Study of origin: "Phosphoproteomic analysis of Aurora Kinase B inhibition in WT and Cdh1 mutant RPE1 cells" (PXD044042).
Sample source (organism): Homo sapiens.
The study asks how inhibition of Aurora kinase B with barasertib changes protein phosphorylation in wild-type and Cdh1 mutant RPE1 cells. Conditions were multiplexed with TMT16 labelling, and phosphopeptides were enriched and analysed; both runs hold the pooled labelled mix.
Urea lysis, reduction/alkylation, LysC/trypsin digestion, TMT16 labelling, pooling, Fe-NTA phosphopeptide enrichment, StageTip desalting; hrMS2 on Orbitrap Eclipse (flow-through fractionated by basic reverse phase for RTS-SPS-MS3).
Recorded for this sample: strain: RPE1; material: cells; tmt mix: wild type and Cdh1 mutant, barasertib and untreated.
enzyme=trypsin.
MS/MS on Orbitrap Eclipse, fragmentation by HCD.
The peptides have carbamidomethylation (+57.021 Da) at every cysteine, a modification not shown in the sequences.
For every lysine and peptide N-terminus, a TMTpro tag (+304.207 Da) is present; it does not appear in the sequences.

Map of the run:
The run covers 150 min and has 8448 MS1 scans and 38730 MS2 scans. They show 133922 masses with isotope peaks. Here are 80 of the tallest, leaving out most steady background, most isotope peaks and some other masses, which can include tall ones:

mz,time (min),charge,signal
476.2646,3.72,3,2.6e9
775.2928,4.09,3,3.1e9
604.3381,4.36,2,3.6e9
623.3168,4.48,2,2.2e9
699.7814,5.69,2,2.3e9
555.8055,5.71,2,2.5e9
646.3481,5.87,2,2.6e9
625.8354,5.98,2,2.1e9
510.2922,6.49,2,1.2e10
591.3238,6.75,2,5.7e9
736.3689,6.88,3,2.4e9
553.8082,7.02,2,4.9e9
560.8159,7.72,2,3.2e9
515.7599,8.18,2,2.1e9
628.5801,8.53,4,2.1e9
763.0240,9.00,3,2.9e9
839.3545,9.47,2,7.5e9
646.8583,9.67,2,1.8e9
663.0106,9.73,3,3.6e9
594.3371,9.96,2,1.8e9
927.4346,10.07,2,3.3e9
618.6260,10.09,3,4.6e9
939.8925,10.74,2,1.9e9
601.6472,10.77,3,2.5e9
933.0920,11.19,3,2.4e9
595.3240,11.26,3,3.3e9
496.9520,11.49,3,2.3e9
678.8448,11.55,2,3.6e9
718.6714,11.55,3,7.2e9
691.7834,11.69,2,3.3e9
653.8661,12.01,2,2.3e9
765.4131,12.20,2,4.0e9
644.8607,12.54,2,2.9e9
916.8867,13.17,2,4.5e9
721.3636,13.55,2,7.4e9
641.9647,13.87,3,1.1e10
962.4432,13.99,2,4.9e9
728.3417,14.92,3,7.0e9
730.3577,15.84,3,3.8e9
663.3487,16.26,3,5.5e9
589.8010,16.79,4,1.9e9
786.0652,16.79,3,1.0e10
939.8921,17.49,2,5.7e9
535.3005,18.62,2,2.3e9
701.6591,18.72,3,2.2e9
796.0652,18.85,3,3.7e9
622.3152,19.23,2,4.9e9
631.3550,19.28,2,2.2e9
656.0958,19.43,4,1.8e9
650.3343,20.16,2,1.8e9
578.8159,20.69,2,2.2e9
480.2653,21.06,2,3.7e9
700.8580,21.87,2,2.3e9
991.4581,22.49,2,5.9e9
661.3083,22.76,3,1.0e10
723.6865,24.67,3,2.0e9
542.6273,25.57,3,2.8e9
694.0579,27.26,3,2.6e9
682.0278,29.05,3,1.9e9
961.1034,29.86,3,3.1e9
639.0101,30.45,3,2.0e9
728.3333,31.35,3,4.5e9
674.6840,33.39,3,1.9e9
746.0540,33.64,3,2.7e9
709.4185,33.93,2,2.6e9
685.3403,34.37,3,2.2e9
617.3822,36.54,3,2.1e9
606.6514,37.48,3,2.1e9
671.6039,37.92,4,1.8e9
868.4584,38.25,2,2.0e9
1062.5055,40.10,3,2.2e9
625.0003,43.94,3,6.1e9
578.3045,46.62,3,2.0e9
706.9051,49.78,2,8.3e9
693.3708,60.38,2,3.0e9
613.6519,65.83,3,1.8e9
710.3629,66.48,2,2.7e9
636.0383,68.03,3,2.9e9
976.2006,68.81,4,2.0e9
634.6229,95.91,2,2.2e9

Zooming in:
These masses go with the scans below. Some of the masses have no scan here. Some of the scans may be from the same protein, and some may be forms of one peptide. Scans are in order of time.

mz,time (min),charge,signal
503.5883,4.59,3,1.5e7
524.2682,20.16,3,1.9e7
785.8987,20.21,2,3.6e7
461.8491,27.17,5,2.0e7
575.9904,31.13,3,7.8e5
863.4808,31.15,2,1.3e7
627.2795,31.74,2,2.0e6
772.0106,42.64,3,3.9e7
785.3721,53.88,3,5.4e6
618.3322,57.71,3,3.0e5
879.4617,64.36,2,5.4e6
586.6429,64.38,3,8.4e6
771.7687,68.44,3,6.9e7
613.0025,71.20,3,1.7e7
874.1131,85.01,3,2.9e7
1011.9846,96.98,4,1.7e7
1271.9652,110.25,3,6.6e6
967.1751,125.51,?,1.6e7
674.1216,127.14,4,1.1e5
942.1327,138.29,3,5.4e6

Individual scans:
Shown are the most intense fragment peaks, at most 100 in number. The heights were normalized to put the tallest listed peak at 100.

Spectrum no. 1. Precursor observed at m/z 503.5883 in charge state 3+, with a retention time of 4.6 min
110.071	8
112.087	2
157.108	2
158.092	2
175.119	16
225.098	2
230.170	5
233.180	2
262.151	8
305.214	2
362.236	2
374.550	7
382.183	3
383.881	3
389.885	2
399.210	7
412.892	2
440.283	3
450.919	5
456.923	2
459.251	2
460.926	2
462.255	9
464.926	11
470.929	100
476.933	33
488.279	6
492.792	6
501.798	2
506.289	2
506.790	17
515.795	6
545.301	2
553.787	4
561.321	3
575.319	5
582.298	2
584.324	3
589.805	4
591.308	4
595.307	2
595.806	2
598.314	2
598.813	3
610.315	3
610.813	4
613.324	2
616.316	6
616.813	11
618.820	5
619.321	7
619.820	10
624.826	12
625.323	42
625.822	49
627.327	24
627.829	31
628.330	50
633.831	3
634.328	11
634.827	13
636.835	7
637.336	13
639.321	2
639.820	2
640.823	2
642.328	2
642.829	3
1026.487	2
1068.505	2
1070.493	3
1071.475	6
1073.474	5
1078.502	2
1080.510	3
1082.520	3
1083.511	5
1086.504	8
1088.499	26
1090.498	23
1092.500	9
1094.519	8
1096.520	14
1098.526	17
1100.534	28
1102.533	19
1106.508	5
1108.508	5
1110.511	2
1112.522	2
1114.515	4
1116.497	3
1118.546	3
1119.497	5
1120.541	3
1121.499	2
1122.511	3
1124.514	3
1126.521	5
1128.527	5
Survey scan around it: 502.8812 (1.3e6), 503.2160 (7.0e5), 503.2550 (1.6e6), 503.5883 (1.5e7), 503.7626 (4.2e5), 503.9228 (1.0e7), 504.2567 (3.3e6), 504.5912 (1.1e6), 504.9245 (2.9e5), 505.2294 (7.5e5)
Peptide: unidentified

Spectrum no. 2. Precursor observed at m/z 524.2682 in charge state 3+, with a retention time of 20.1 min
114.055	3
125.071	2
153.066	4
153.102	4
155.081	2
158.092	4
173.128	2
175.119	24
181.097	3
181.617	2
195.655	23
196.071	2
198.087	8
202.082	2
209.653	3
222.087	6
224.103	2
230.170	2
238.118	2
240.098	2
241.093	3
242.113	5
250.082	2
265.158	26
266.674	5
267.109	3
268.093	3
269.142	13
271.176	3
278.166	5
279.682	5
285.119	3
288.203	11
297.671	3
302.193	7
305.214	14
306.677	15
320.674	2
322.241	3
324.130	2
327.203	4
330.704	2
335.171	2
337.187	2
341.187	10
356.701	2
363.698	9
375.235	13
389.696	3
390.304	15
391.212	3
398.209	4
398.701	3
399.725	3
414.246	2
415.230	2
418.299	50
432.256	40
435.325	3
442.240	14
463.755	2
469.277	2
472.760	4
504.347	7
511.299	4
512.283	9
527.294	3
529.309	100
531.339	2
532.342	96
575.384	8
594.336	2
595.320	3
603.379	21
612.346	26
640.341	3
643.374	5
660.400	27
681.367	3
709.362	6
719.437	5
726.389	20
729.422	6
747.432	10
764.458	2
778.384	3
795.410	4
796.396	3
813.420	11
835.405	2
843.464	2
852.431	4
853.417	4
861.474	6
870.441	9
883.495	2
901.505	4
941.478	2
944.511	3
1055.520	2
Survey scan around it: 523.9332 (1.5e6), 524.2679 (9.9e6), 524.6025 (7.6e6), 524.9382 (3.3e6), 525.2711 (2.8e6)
Peptide: INAGSNT[Phospho]PGSIR
How sure: high, 99%
Fragment matches:
y5+	529.309
b2+	532.342
b1+	418.299
y4+	432.256
b4+	660.400
y5++	265.158
y6-H3PO4+	612.346
y1+	175.119
b3+	603.379
y7-H3PO4+	726.389
y6-H3PO4++	306.677
a1+	390.304
intact tag	305.214
y3+	375.235
y2+	288.203
y8-H3PO4+	813.420
b5+	747.432
y5-NH3+	512.283
y9-H3PO4+	870.441
y7-H3PO4++	363.698
a3+	575.384
a2+	504.347
b5-H2O+	729.422
b6+	861.474
b4-NH3+	643.374
a5+	719.437
int PGS	242.113
y1-NH3+	158.092
y5-H2O+	511.299
y2-NH3+	271.176
b7-H3PO4+	944.511
int PGS-H2O	224.103
y4-NH3+	415.230
b6-H2O+	843.464
y4-H2O+	414.246
int SN	202.082
y10-H3PO4+	941.478
y11-H3PO4+	1055.520
int PG	155.081

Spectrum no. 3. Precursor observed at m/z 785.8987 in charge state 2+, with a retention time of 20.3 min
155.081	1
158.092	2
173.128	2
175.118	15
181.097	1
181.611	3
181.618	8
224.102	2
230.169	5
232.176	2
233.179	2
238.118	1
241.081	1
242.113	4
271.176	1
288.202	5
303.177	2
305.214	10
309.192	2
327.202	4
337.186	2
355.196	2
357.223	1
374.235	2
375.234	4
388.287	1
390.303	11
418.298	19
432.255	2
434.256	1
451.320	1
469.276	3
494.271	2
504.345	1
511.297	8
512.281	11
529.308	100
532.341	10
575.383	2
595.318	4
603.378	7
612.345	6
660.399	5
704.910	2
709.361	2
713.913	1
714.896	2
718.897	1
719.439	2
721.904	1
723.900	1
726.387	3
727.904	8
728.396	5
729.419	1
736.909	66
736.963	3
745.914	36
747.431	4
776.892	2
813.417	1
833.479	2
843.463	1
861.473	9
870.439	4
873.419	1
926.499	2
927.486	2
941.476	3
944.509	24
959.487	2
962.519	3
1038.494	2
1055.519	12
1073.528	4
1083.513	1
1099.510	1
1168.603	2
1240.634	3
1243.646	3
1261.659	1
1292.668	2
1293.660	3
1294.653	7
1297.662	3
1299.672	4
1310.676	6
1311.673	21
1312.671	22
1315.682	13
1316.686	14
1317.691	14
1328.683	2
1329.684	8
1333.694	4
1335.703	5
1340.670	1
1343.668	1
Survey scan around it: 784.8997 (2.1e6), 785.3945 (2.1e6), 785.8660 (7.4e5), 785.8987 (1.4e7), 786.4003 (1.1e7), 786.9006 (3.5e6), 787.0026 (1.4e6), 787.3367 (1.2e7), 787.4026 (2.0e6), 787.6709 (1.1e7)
Same neutral mass as scan 2, in a different charge state and at about the same time. Recurring here: scan 2's b4+, b5+, b6+, y1+, y2+, y3+, y4+ and y5+.
Peptide: INAGSNT[Phospho]PGSIR
How sure: high, 99%
Fragment matches:
y5+	529.308
p-H3PO4++	736.909
b7-H3PO4+	944.509
b1+	418.298
y1+	175.118
y11-H3PO4+	1055.519
y5-NH3+	512.281
a1+	390.303
b2+	532.341
intact tag	305.214
b6+	861.473
y5-H2O+	511.297
b3+	603.378
y6-H3PO4+	612.345
b4+	660.399
y2+	288.202
b5+	747.431
y3+	375.234
int PGS	242.113
y9-H3PO4+	870.439
y10-H3PO4+	941.476
y7-H3PO4+	726.387
int PGSI	355.196
a3+	575.383
y1-NH3+	158.092
a5+	719.439
p-H2O++	776.892
y4+	432.255
int PGS-H2O	224.102
a6+	833.479
int PG	155.081
b6-H2O+	843.463
y8-H3PO4+	813.417
y2-NH3+	271.176
y3-H2O+	357.223
b5-H2O+	729.419
a2+	504.345

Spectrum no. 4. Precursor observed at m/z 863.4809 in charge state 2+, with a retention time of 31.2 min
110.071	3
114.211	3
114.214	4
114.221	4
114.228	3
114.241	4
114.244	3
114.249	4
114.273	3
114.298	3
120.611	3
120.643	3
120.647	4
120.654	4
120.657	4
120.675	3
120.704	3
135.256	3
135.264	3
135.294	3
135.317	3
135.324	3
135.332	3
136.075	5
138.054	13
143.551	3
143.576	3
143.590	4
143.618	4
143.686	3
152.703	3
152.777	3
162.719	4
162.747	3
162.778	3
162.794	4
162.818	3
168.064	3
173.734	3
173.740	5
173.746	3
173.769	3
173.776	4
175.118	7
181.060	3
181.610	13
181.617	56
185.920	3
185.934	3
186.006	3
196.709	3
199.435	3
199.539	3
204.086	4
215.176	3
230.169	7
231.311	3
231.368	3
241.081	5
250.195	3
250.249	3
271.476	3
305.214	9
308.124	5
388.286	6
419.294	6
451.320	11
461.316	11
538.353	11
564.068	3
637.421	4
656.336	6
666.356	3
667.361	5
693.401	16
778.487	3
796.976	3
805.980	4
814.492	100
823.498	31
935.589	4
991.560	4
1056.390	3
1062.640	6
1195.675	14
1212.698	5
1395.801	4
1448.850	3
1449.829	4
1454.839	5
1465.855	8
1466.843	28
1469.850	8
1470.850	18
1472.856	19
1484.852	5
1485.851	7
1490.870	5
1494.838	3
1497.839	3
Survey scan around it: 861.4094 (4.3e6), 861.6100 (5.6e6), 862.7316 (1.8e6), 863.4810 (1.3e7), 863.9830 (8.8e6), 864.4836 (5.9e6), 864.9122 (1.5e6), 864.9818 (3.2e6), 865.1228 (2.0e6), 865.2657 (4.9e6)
Peptide: RYS[Phospho]LGQVSK
How sure: fairly high, 95%
Fragment matches:
p-H3PO4++	814.492
b3-H3PO4+	693.401
y1+	451.320
y2+	538.353
b1+	461.316
intact tag	305.214
imm Y	136.075
y6+	935.589
b6-H3PO4+	991.560
y3+	637.421

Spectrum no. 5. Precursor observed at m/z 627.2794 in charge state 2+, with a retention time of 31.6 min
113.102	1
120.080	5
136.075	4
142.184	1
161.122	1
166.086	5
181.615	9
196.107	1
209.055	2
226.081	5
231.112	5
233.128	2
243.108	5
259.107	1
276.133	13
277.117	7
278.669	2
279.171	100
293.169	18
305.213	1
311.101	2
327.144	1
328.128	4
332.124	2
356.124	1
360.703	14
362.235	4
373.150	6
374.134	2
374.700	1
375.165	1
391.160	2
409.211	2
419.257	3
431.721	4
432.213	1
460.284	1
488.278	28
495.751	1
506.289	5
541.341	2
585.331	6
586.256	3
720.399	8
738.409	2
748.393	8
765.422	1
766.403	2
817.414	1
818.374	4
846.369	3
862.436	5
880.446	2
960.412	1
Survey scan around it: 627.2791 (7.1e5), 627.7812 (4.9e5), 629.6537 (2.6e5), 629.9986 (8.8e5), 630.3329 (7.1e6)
Peptide: GGS[Phospho]PYNQF
How sure: high, 99%
Fragment matches:
b3-H3PO4+	488.278
y2-H2O+	276.133
b5-H3PO4+	748.393
y2-NH3+	277.117
b4-H3PO4+	585.331
b6-H3PO4+	862.436
imm F	120.080
y1+	166.086
imm Y	136.075
b1+	362.235
a5+	818.374
b2+	419.257
b3+	586.256
b5+	846.369
y3-NH3+	391.160
int PYN	375.165
b6+	960.412
intact tag	305.213

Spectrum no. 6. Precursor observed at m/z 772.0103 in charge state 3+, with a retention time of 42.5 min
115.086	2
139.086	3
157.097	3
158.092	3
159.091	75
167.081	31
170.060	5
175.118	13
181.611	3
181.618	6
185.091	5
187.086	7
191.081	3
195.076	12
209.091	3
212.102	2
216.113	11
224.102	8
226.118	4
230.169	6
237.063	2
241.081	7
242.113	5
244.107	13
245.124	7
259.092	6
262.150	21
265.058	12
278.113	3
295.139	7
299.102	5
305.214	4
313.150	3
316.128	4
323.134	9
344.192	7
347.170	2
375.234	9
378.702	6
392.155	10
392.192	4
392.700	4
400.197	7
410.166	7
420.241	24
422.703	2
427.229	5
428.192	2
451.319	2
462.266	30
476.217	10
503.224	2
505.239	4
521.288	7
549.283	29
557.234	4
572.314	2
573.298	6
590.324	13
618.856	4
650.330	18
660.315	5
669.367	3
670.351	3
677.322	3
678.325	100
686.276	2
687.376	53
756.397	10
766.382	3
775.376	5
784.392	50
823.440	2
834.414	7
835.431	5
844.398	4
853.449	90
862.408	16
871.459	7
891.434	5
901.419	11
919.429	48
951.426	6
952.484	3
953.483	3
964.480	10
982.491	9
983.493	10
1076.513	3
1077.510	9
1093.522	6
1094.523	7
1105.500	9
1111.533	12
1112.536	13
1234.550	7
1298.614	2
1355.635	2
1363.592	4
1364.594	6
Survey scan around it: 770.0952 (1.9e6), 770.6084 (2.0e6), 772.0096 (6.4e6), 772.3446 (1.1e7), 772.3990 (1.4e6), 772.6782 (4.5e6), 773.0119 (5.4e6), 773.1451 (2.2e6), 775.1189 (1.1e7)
Peptide: DEEPSGWEEPS[Phospho]PQSISR
How sure: high, 99%
Fragment matches:
b3+	678.325
y8-H3PO4+	853.449
imm W	159.091
y6+	687.376
b6+	919.429
int PS-H2O	167.081
y4+	462.266
b2+	549.283
b1+	420.241
y2+	262.150
a3+	650.330
b5+	862.408
y1+	175.118
y5+	590.324
int GW	244.107
y10-H3PO4+ isotope	1112.536
y10-H3PO4+	1111.533
int PS[Phospho]	265.058
b6-H2O+	901.419
int GW-CO	216.113
y7-H3PO4+	756.397
y8++	476.217
y9-H3PO4+ isotope	983.493
b7+	1105.500
a7+	1077.510
y3+	375.234
y9-H3PO4+	982.491
int PSG-H2O	224.102
int PQS-H2O	295.139
b8+	1234.550
a2+	521.288
y6++	344.192
int EE-H2O	241.081
a5+	834.414
y2-NH3+	245.124
y7-H3PO4++	378.702
b9+ isotope	1364.594
y8+	951.426
int EE	259.092
y5-NH3+	573.298
y8-H3PO4++	427.229
a6+	891.434
b3-H2O+	660.315
int PSG	242.113
b4+	775.376
int PS	185.091
b9+	1363.592
int PQ	226.118
b5-H2O+	844.398
int PSGWE	557.234
int WE	316.128
intact tag	305.214
y6-H2O+	669.367
y1-NH3+	158.092
int PS-CO	157.097
int PQS	313.150
y6-NH3+	670.351
y5-H2O+	572.314
int PSGW	428.192
int PS[Phospho]-CO	237.063
int PSGWEE	686.276

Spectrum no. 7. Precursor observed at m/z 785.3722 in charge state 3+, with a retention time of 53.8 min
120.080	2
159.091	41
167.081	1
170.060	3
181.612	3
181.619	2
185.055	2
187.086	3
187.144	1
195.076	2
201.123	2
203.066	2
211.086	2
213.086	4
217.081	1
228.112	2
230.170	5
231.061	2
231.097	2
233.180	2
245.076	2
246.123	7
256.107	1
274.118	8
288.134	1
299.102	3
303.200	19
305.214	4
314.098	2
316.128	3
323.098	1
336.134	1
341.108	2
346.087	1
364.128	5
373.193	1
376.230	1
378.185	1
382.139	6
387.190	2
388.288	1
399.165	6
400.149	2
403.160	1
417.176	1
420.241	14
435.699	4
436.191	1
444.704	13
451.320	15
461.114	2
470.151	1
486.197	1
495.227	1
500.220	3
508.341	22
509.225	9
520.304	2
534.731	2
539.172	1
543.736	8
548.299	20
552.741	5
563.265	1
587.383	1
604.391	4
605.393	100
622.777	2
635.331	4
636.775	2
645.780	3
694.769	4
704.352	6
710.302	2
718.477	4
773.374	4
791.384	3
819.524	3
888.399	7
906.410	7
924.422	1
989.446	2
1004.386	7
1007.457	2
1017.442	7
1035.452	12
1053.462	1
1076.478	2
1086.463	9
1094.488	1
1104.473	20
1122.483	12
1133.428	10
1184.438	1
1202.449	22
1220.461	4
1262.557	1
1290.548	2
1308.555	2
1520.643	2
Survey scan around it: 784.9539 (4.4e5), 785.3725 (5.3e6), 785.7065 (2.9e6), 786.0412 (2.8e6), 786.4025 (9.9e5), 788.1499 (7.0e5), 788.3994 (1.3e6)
Peptide: DQSS[Phospho]SDESWETLPGK
How sure: medium, 70%
Other contenders: DQSSS[Phospho]DESWETLPGK [very low, 25%]
Fragment matches for the first candidate:
y3+	605.393
imm W	159.091
y2+	508.341
b8-H2O+	1202.449
b2+	548.299
y3++	303.200
y1+	451.320
b1+	420.241
b8-H3PO4+	1122.483
b7-H3PO4+	1035.452
b7+	1133.428
int SW	274.118
int SW-CO	246.123
b6-H3PO4+	906.410
b6+	1004.386
int WET-H2O	399.165
b4-H3PO4+	704.352
b3+	635.331
intact tag	305.214
int ET-H2O	213.086
y4+	718.477
b8+	1220.461
b5-H3PO4+	791.384
int WE	316.128
y5+	819.524
int SD-H2O	185.055
int DE	245.076
a2+	520.304
int ET	231.097
int SD	203.066
b9-H3PO4+	1308.555
int ES	217.081
y3-H2O+	587.383
int WET	417.176
int SW-H2O	256.107
int WE-CO	288.134
int ESW	403.160

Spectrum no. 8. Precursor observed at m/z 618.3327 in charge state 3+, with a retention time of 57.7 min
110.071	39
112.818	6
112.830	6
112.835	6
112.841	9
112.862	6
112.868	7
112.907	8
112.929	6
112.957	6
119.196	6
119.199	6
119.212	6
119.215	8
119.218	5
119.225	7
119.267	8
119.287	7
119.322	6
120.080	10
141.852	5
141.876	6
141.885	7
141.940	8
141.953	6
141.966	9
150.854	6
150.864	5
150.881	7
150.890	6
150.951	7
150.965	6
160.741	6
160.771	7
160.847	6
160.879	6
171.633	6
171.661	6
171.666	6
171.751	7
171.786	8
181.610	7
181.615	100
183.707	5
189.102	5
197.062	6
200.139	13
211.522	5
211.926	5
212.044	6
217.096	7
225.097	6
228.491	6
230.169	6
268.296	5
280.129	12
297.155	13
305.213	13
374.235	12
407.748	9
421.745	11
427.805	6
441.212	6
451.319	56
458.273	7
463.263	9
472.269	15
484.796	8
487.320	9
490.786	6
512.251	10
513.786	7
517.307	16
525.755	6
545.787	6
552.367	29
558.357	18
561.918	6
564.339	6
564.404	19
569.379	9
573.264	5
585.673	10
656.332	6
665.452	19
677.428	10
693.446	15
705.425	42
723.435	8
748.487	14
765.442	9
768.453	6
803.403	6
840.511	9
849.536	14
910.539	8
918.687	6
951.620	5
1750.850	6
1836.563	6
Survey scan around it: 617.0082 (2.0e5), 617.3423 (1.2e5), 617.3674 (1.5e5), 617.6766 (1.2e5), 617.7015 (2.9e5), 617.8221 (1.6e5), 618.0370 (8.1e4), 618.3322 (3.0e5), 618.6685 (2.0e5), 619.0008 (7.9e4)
Peptide: S[Phospho]LAFHTM[Oxidation]LTK
How sure: high, 99%
Fragment matches:
y1+	451.319
b4-H3PO4+	705.425
imm H	110.071
y2+	552.367
y3+	665.452
b3-H3PO4+	558.357
b6-H3PO4++	472.269
y5-CH4SO+	849.536
y4-CH4SO+	748.487
intact tag	305.213
b5-H3PO4++	421.745
imm F	120.080
b6-H2O++	512.251
p-H3PO4+++	585.673
b2-H3PO4+	487.320
b3+	656.332
b4+	803.403
b7-H3PO4++	545.787

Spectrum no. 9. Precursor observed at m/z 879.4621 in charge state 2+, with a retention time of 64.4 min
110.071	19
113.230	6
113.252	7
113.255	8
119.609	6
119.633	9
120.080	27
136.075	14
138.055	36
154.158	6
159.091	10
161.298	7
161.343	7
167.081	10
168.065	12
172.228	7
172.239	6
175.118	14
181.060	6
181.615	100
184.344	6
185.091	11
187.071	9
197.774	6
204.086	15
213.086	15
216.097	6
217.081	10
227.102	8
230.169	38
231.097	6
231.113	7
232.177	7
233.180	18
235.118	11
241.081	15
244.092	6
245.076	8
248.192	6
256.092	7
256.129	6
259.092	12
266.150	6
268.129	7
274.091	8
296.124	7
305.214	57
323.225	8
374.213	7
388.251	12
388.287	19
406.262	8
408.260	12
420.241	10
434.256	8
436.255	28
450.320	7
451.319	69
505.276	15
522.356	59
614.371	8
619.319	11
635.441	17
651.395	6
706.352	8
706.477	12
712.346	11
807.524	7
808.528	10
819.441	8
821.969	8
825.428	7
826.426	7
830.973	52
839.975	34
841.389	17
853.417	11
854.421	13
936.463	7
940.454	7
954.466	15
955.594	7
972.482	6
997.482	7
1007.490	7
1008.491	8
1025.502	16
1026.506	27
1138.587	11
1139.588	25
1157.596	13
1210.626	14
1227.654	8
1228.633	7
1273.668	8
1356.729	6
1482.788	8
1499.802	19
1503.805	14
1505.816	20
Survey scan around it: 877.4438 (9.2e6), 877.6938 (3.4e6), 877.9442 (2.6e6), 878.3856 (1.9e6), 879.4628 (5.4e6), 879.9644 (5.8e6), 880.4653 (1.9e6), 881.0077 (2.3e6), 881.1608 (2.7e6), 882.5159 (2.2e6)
Peptide: MS[Phospho]NSFTAIAK
How sure: fairly high, 85%
Other contenders: MSNS[Phospho]FTAIAK [very low, 10%]
Fragment matches for the first candidate:
y1+	451.319
y2+	522.356
intact tag	305.214
b1+	436.255
imm F	120.080
y3+	635.441
b7-H3PO4+	1025.502
b2-H3PO4+	505.276
b6-H3PO4+	954.466
a1+	408.260
y4+	706.477
b3-H3PO4+	619.319
b5-H3PO4+	853.417
b8-H3PO4+	1138.587
b4-H3PO4+	706.352
y5+	807.524

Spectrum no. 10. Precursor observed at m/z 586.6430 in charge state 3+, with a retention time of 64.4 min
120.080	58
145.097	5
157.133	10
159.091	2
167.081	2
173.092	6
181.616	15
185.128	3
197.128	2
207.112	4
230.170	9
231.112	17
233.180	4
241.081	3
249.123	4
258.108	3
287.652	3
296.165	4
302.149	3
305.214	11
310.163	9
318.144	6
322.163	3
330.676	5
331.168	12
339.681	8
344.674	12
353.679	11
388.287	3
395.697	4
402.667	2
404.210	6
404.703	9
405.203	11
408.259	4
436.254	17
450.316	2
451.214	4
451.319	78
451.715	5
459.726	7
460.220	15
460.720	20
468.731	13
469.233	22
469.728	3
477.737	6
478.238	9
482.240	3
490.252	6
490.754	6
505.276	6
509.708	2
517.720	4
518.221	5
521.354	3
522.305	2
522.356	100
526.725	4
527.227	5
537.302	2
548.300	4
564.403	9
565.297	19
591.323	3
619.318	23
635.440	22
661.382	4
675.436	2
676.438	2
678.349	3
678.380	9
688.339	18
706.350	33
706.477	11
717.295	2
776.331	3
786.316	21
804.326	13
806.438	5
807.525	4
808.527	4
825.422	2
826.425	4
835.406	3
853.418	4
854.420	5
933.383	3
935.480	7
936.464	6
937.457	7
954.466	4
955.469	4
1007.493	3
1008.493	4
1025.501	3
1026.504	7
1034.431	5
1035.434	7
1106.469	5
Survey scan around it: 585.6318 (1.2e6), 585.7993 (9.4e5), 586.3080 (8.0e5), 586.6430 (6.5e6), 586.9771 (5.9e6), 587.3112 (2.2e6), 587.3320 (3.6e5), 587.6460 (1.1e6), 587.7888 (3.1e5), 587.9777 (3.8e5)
The same neutral mass as scan 9, at another charge and at about the same time. The peaks in common include scan 9's b1+, y1+, y2+, y3+, y4+ and y5+.
Peptide: MS[Phospho]NSFTAIAK
How sure: high, 99%
Fragment matches:
y2+	522.356
y1+	451.319
imm F	120.080
b4-H3PO4+	706.350
b3-H3PO4+	619.318
y3+	635.440
b4-H2O+	786.316
b1+	436.254
int FT-H2O	231.112
b4+	804.326
intact tag	305.214
y4+	706.477
int AI-CO	157.133
b2-H3PO4+	505.276
int TA	173.092
b6-H2O+	1034.431
int TA-CO	145.097
int FT	249.123
b6-H3PO4+ isotope	955.469
b6-H3PO4+	954.466
y5+	807.525
b5-H3PO4+	853.418
a1+	408.259
b5-H2O+	933.383
a4+	776.331
b7-H3PO4+	1025.501
int AI	185.128
b3+	717.295

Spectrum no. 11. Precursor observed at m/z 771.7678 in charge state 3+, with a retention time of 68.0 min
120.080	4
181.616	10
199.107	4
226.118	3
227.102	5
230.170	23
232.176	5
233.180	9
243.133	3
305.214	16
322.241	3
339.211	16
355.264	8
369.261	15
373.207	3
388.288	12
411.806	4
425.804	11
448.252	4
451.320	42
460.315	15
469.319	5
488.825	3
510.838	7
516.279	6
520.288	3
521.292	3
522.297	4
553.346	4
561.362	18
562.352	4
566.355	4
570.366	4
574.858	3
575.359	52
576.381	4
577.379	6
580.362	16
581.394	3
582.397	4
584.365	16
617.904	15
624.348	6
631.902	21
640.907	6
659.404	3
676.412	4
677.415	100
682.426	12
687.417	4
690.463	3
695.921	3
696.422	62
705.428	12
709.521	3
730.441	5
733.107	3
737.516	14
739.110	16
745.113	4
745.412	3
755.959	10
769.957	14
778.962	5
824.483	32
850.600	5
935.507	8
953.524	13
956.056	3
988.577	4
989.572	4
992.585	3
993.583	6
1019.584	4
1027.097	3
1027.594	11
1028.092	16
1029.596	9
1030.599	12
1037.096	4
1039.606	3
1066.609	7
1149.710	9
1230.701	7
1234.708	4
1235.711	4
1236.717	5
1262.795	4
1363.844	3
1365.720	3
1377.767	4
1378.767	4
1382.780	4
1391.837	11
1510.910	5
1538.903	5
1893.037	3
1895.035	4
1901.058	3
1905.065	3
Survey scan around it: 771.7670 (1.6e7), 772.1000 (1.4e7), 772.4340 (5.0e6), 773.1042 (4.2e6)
Peptide: KIS[Phospho]TEIEFPEK
How sure: low, 60%
Other contenders: KIST[Phospho]EIEFPEK [low, 40%]
Fragment matches for the first candidate:
y3+	677.415
b7-H3PO4++	696.422
b5-H3PO4++	575.359
y1+	451.320
y4+	824.483
b6-H3PO4++	631.902
intact tag	305.214
p-H3PO4+++	739.110
y3++	339.211
y2+	580.362
b3-H3PO4++	460.315
b1++	369.261
b1+	737.516
b8-H3PO4++	769.957
y5+	953.524
b7-H3PO4+	1391.837
b2++	425.804
b5-H3PO4+	1149.710
y5-H2O+	935.507
b4-H3PO4++	510.838
y6+	1066.609
b5++	624.348
b8-H3PO4+	1538.903
int PE	227.102
b2+	850.600
b6-H3PO4+	1262.795
y2-H2O+	562.352
imm F	120.080
int PE-CO	199.107
b7++	745.412
int EI	243.133
y9-H3PO4+	1365.720
a1+	709.521
y3-H2O+	659.404

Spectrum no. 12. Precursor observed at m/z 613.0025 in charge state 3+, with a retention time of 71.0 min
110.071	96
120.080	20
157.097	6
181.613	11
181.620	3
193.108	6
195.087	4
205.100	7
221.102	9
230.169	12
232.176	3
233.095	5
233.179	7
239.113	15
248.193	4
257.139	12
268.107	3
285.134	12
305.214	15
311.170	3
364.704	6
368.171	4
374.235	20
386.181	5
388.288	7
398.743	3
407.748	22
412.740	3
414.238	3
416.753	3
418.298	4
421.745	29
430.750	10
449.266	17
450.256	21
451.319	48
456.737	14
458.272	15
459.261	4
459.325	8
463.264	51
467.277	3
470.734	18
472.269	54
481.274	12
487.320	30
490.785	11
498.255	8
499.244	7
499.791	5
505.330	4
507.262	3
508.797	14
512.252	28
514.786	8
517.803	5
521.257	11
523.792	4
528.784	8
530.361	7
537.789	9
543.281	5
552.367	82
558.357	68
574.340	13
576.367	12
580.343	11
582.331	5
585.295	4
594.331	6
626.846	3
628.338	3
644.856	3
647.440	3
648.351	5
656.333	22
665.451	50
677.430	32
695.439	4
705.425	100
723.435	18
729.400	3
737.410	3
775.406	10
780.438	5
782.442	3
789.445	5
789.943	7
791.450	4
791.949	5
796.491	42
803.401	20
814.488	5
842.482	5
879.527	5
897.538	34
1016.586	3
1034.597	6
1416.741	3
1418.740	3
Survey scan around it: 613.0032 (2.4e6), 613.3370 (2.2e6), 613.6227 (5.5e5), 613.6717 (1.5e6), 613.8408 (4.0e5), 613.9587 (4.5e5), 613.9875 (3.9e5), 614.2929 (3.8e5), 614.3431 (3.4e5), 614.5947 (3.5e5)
Relative to scan 8, the neutral mass is about 15.99 Da lighter. Shared peaks include scan 8's b3+, b4+, y1+, y2+ and y3+.
Peptide: S[Phospho]LAFHTMLTK
How sure: high, 99%
Fragment matches:
b4-H3PO4+	705.425
imm H	110.071
y2+	552.367
b3-H3PO4+	558.357
b6-H3PO4++	472.269
y3+	665.451
y1+	451.319
y4+	796.491
y5+	897.538
b2-H3PO4+	487.320
b5-H3PO4++	421.745
b6-H2O++	512.252
b3+	656.333
b4+	803.401
imm F	120.080
b5++	470.734
int HT	239.113
intact tag	305.214
y6-H2O++	508.797
int FH-CO	257.139
int FH	285.134
b6++	521.257
p-H3PO4+++	580.343
a4+	775.406
b7-H3PO4++	537.789
int HT-H2O	221.102
int TM-CO	205.100
b8-H3PO4++	594.331
y6+	1034.597
b5-H3PO4+	842.482
int TM	233.095
y6++	517.803
y5-H2O+	879.527
int FHT	386.181
y7-H2O++	582.331
int FHT-H2O	368.171
b2+	585.295
b9-H3PO4++	644.856
a3+	628.338
y6-H2O+	1016.586
y3-H2O+	647.440

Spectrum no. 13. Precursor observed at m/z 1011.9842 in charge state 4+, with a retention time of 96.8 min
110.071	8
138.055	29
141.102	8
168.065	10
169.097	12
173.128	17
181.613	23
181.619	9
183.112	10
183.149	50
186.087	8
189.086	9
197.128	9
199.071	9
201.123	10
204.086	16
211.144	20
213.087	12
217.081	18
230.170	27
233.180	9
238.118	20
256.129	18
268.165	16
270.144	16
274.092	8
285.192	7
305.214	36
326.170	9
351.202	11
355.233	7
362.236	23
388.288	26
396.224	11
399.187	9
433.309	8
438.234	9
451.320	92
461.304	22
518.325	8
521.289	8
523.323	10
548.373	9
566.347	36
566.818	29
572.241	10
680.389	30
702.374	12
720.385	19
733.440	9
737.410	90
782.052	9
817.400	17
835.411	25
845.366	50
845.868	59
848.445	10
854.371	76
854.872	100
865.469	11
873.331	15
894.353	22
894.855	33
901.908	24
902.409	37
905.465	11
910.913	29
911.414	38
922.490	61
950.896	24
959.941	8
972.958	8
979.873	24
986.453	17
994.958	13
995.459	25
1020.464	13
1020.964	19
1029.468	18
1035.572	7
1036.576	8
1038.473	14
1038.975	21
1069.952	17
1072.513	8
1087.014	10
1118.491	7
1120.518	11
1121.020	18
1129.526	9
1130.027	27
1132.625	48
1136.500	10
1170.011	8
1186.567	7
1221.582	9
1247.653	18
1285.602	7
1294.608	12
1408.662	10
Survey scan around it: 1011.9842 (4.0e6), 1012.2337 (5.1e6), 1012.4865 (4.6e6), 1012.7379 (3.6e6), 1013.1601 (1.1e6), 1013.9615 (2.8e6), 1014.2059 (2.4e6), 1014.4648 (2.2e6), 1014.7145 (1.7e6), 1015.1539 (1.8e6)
Peptide: GVGS[Phospho]DDGEDENRGDIPASISLSEIDPLGQGNDK
How sure: low, 60%
Other contenders: GVGSDDGEDENRGDIPAS[Phospho]ISLSEIDPLGQGNDK [very low, 15%]; GVGSDDGEDENRGDIPASIS[Phospho]LSEIDPLGQGNDK [very low, 15%]
Fragment matches for the first candidate:
y1+	451.320
y4+	737.410
y6+	922.490
b14-H3PO4++ isotope	845.868
b14-H3PO4++	845.366
y8+	1132.625
b15-H3PO4++ isotope	902.409
y2+	566.347
intact tag	305.214
b14++ isotope	894.855
y3+	680.389
y8++	566.818
b15-H3PO4++	901.908
b15++	950.896
b1+	362.236
b2+	461.304
b14++	894.353
int PAS-H2O	238.118
y4-NH3+	720.385
b18-H3PO4++	1029.468
int PAS	256.129
y9+	1247.653
b6-H3PO4+	817.400
b18-NH3++	1069.952
int PLG	268.165
b5-H3PO4+	702.374
int PLGQ	396.224
y5+	865.469
y6-NH3+	905.465
y5-NH3+	848.445
int DIP	326.170
b20-H3PO4++	1129.526
b20-NH3++	1170.011
a2+	433.309
y7+ isotope	1036.576
b3+	518.325
b9-H3PO4+	1118.491
y7+	1035.572

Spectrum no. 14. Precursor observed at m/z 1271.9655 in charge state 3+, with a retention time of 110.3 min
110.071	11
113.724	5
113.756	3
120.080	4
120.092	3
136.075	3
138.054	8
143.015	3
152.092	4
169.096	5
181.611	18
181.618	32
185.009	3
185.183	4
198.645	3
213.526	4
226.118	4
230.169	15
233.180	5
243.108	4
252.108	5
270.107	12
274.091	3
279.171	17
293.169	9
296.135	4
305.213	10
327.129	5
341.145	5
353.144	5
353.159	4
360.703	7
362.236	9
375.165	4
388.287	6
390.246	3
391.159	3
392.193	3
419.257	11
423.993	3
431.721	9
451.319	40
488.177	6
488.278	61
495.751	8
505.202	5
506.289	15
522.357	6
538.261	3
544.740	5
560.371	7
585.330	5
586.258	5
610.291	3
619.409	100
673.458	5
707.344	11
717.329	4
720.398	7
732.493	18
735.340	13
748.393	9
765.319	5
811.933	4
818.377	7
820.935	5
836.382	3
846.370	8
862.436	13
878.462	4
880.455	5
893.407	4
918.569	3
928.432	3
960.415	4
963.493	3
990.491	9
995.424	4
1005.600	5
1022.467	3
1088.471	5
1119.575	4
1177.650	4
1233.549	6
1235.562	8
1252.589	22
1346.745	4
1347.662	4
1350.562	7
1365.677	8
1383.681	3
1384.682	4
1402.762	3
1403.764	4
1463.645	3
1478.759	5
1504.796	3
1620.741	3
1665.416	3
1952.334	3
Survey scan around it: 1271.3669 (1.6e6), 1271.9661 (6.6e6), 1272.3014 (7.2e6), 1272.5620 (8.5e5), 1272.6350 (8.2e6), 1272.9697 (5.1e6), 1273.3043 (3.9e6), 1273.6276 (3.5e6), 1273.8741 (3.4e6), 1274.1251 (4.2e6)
Compared with scan 5, this peptide measures about 2560.33 Da heavier. The peaks in common include scan 5's b1+, b2+, b3+, b5+ and b6+.
Peptide: GGS[Phospho]PYNQFDIIPGDTLGGHTGPAGDSWLPAK
How sure: high, 99%
Fragment matches:
y3+	619.409
b3-H3PO4+	488.278
y1+	451.319
b9-H3PO4+	1252.589
y4+	732.493
b6-H3PO4+	862.436
int PGD	270.107
b2+	419.257
imm H	110.071
intact tag	305.213
b5-H3PO4+	748.393
b7-H3PO4+	990.491
b1+	362.236
b10-H3PO4+	1365.677
b5+	846.370
b9+	1350.562
a5+	818.377
y2+	522.357
b7+	1088.471
b4-H3PO4+	585.330
y6+	1005.600
int PYNQFD	765.319
int NQFD	505.202
b3+	586.258
b11-H3PO4+	1478.759
int GGH	252.108
int PA	169.096
y13++	820.935
int PAGD	341.145
y20++	1119.575
y8+	1177.650
int GGHT	353.159
y13-H2O++	811.933
int NQ	243.108
int PYN	375.165
y11+ isotope	1403.764
int GHT	296.135
imm F	120.080
int GPA	226.118
b6+	960.415
y5+	918.569
b10+	1463.645
y11+	1402.762
imm Y	136.075
int QFD	391.159

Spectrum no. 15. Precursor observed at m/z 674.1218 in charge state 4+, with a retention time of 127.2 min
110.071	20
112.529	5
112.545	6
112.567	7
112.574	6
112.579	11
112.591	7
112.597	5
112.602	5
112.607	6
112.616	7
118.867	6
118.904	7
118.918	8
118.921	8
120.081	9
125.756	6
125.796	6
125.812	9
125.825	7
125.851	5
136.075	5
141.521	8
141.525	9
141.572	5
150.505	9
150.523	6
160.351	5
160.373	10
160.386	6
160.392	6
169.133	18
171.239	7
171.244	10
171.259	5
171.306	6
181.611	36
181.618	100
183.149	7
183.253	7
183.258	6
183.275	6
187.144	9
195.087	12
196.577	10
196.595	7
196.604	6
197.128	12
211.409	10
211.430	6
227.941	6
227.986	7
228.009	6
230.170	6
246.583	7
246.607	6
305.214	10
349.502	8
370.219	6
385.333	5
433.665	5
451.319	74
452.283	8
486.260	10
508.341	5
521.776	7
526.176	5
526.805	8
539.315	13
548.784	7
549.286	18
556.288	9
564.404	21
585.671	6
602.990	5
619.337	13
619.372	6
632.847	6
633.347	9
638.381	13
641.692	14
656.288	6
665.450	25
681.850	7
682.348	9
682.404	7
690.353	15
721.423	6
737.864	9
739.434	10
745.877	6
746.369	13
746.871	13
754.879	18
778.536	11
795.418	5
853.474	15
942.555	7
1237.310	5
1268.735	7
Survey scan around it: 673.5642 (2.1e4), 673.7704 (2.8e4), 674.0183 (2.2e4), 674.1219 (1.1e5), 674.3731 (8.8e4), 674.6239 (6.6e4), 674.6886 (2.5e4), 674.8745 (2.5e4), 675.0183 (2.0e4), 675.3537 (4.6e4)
Peptide: FSVTNLS[Phospho]QTDEIPVLTLK
How sure: medium, 75%
Other contenders: FSVTNLSQT[Phospho]DEIPVLTLK [very low, 25%]
Fragment matches for the first candidate:
y1+	451.319
y3+	665.450
y2+	564.404
b5+	853.474
b2+	539.315
b3+	638.381
y4+	778.536
intact tag	305.214
b4+	739.434
imm F	120.081
b1+	452.283
b4-H2O+	721.423

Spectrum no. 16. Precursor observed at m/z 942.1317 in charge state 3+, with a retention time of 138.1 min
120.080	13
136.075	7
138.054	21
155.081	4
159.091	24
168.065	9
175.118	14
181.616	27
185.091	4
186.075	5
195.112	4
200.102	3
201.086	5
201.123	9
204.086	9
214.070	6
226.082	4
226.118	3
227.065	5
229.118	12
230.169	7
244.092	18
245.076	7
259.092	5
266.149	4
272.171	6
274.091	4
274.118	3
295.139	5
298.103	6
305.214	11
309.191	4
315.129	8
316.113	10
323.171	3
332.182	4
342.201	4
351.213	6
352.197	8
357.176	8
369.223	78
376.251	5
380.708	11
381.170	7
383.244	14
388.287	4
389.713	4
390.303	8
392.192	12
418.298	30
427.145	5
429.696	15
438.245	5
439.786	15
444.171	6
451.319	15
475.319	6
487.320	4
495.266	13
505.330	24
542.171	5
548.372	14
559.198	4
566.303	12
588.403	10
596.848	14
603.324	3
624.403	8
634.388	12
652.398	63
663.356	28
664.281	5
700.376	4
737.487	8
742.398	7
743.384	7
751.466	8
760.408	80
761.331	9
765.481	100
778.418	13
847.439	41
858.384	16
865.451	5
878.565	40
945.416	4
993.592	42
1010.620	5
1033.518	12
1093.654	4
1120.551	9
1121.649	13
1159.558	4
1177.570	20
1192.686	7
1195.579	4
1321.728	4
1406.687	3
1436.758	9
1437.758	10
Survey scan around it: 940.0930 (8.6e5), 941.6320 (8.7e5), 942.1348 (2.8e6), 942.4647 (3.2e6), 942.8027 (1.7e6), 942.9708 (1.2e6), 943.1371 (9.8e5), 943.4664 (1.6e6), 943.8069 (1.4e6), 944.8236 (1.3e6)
Peptide: LSFLLDQAEDLGSWSPPAGS[Phospho]PPR
How sure: high, 99%
Fragment matches:
b4+	765.481
y8-H3PO4+	760.408
y3+	369.223
b3+	652.398
b6+	993.592
y9-H3PO4+	847.439
b5+	878.565
b1+	418.298
y7-H3PO4+	663.356
imm W	159.091
b2+	505.330
y12-H3PO4+	1177.570
int DQ	244.092
y8+	858.384
y8++	429.696
y1+	175.118
b7+	1121.649
y5-H3PO4+	495.266
imm F	120.080
int LD	229.118
y6-H3PO4+	566.303
b3-H2O+	634.388
y10-H3PO4+	1033.518
y8-H3PO4++	380.708
intact tag	305.214
b10+ isotope	1437.758
int AED	316.113
int LD-CO	201.123
y7+	761.331
b10+	1436.758
y11-H3PO4+	1120.551
a4+	737.487
a3+	624.403
y3-NH3+	352.197
int DQA	315.129
int LDQ	357.176
a1+	390.303
y7++	381.170
b8+	1192.686
int ED	245.076
y3-H2O+	351.213
int DQAE	444.171
int AED-H2O	298.103
y2+	272.171
y4-H3PO4+	438.245
int AE	201.086
int ED-H2O	227.065
y6+	664.281
y9+	945.416
int SP	185.091
b2-H2O+	487.320
y7-H3PO4++	332.182
int LLD	342.201
b9+	1321.728
int PP	195.112
int PPA	266.149
a7+	1093.654
int PPAG	323.171
int QA	200.102
int PAG	226.118
int SW	274.118

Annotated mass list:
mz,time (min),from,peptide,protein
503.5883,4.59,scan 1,unknown,-
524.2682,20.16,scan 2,INAGSNT[Phospho]PGSIR,VEPH1
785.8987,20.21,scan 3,INAGSNT[Phospho]PGSIR,VEPH1
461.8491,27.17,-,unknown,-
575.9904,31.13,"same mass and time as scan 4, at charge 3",RYS[Phospho]LGQVSK,VEPH1
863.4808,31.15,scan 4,RYS[Phospho]LGQVSK,VEPH1
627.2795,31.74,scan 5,GGS[Phospho]PYNQF,TNRC6B
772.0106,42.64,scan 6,DEEPSGWEEPS[Phospho]PQSISR,TNRC6B
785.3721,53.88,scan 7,DQSS[Phospho]SDESWETLPGK (site uncertain),PJA2
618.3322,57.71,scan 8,S[Phospho]LAFHTM[Oxidation]LTK,VEPH1
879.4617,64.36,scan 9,MS[Phospho]NSFTAIAK (site uncertain),VEPH1
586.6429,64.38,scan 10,MS[Phospho]NSFTAIAK,VEPH1
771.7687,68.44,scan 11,KIS[Phospho]TEIEFPEK (site uncertain),VEPH1
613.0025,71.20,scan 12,S[Phospho]LAFHTMLTK,VEPH1
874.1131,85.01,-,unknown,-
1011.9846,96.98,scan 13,GVGS[Phospho]DDGEDENRGDIPASISLSEIDPLGQGNDK (site uncertain),VEPH1
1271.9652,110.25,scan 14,GGS[Phospho]PYNQFDIIPGDTLGGHTGPAGDSWLPAK,TNRC6B
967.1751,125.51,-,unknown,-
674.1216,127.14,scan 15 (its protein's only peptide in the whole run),FSVTNLS[Phospho]QTDEIPVLTLK (site uncertain),NBN (rests on one peptide)
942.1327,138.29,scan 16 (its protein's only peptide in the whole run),LSFLLDQAEDLGSWSPPAGS[Phospho]PPR,PROSER3 (rests on one peptide)

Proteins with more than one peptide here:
- Scans 2, 3, 4, 8, 9, 10, 11, 12 and 13: 6 peptides of Ventricular zone-expressed PH domain-containing protein homolog 1 (VEPH1, Q14D04). These scans cover residues 352-361, 378-388, 416-436 and 449-491 of its 833 residues.
- Scans 5, 6 and 14: 3 peptides of Trinucleotide repeat-containing gene 6B protein (TNRC6B, Q9UPQ9). These scans cover residues 869-885 and 1430-1460 of its 1833 residues.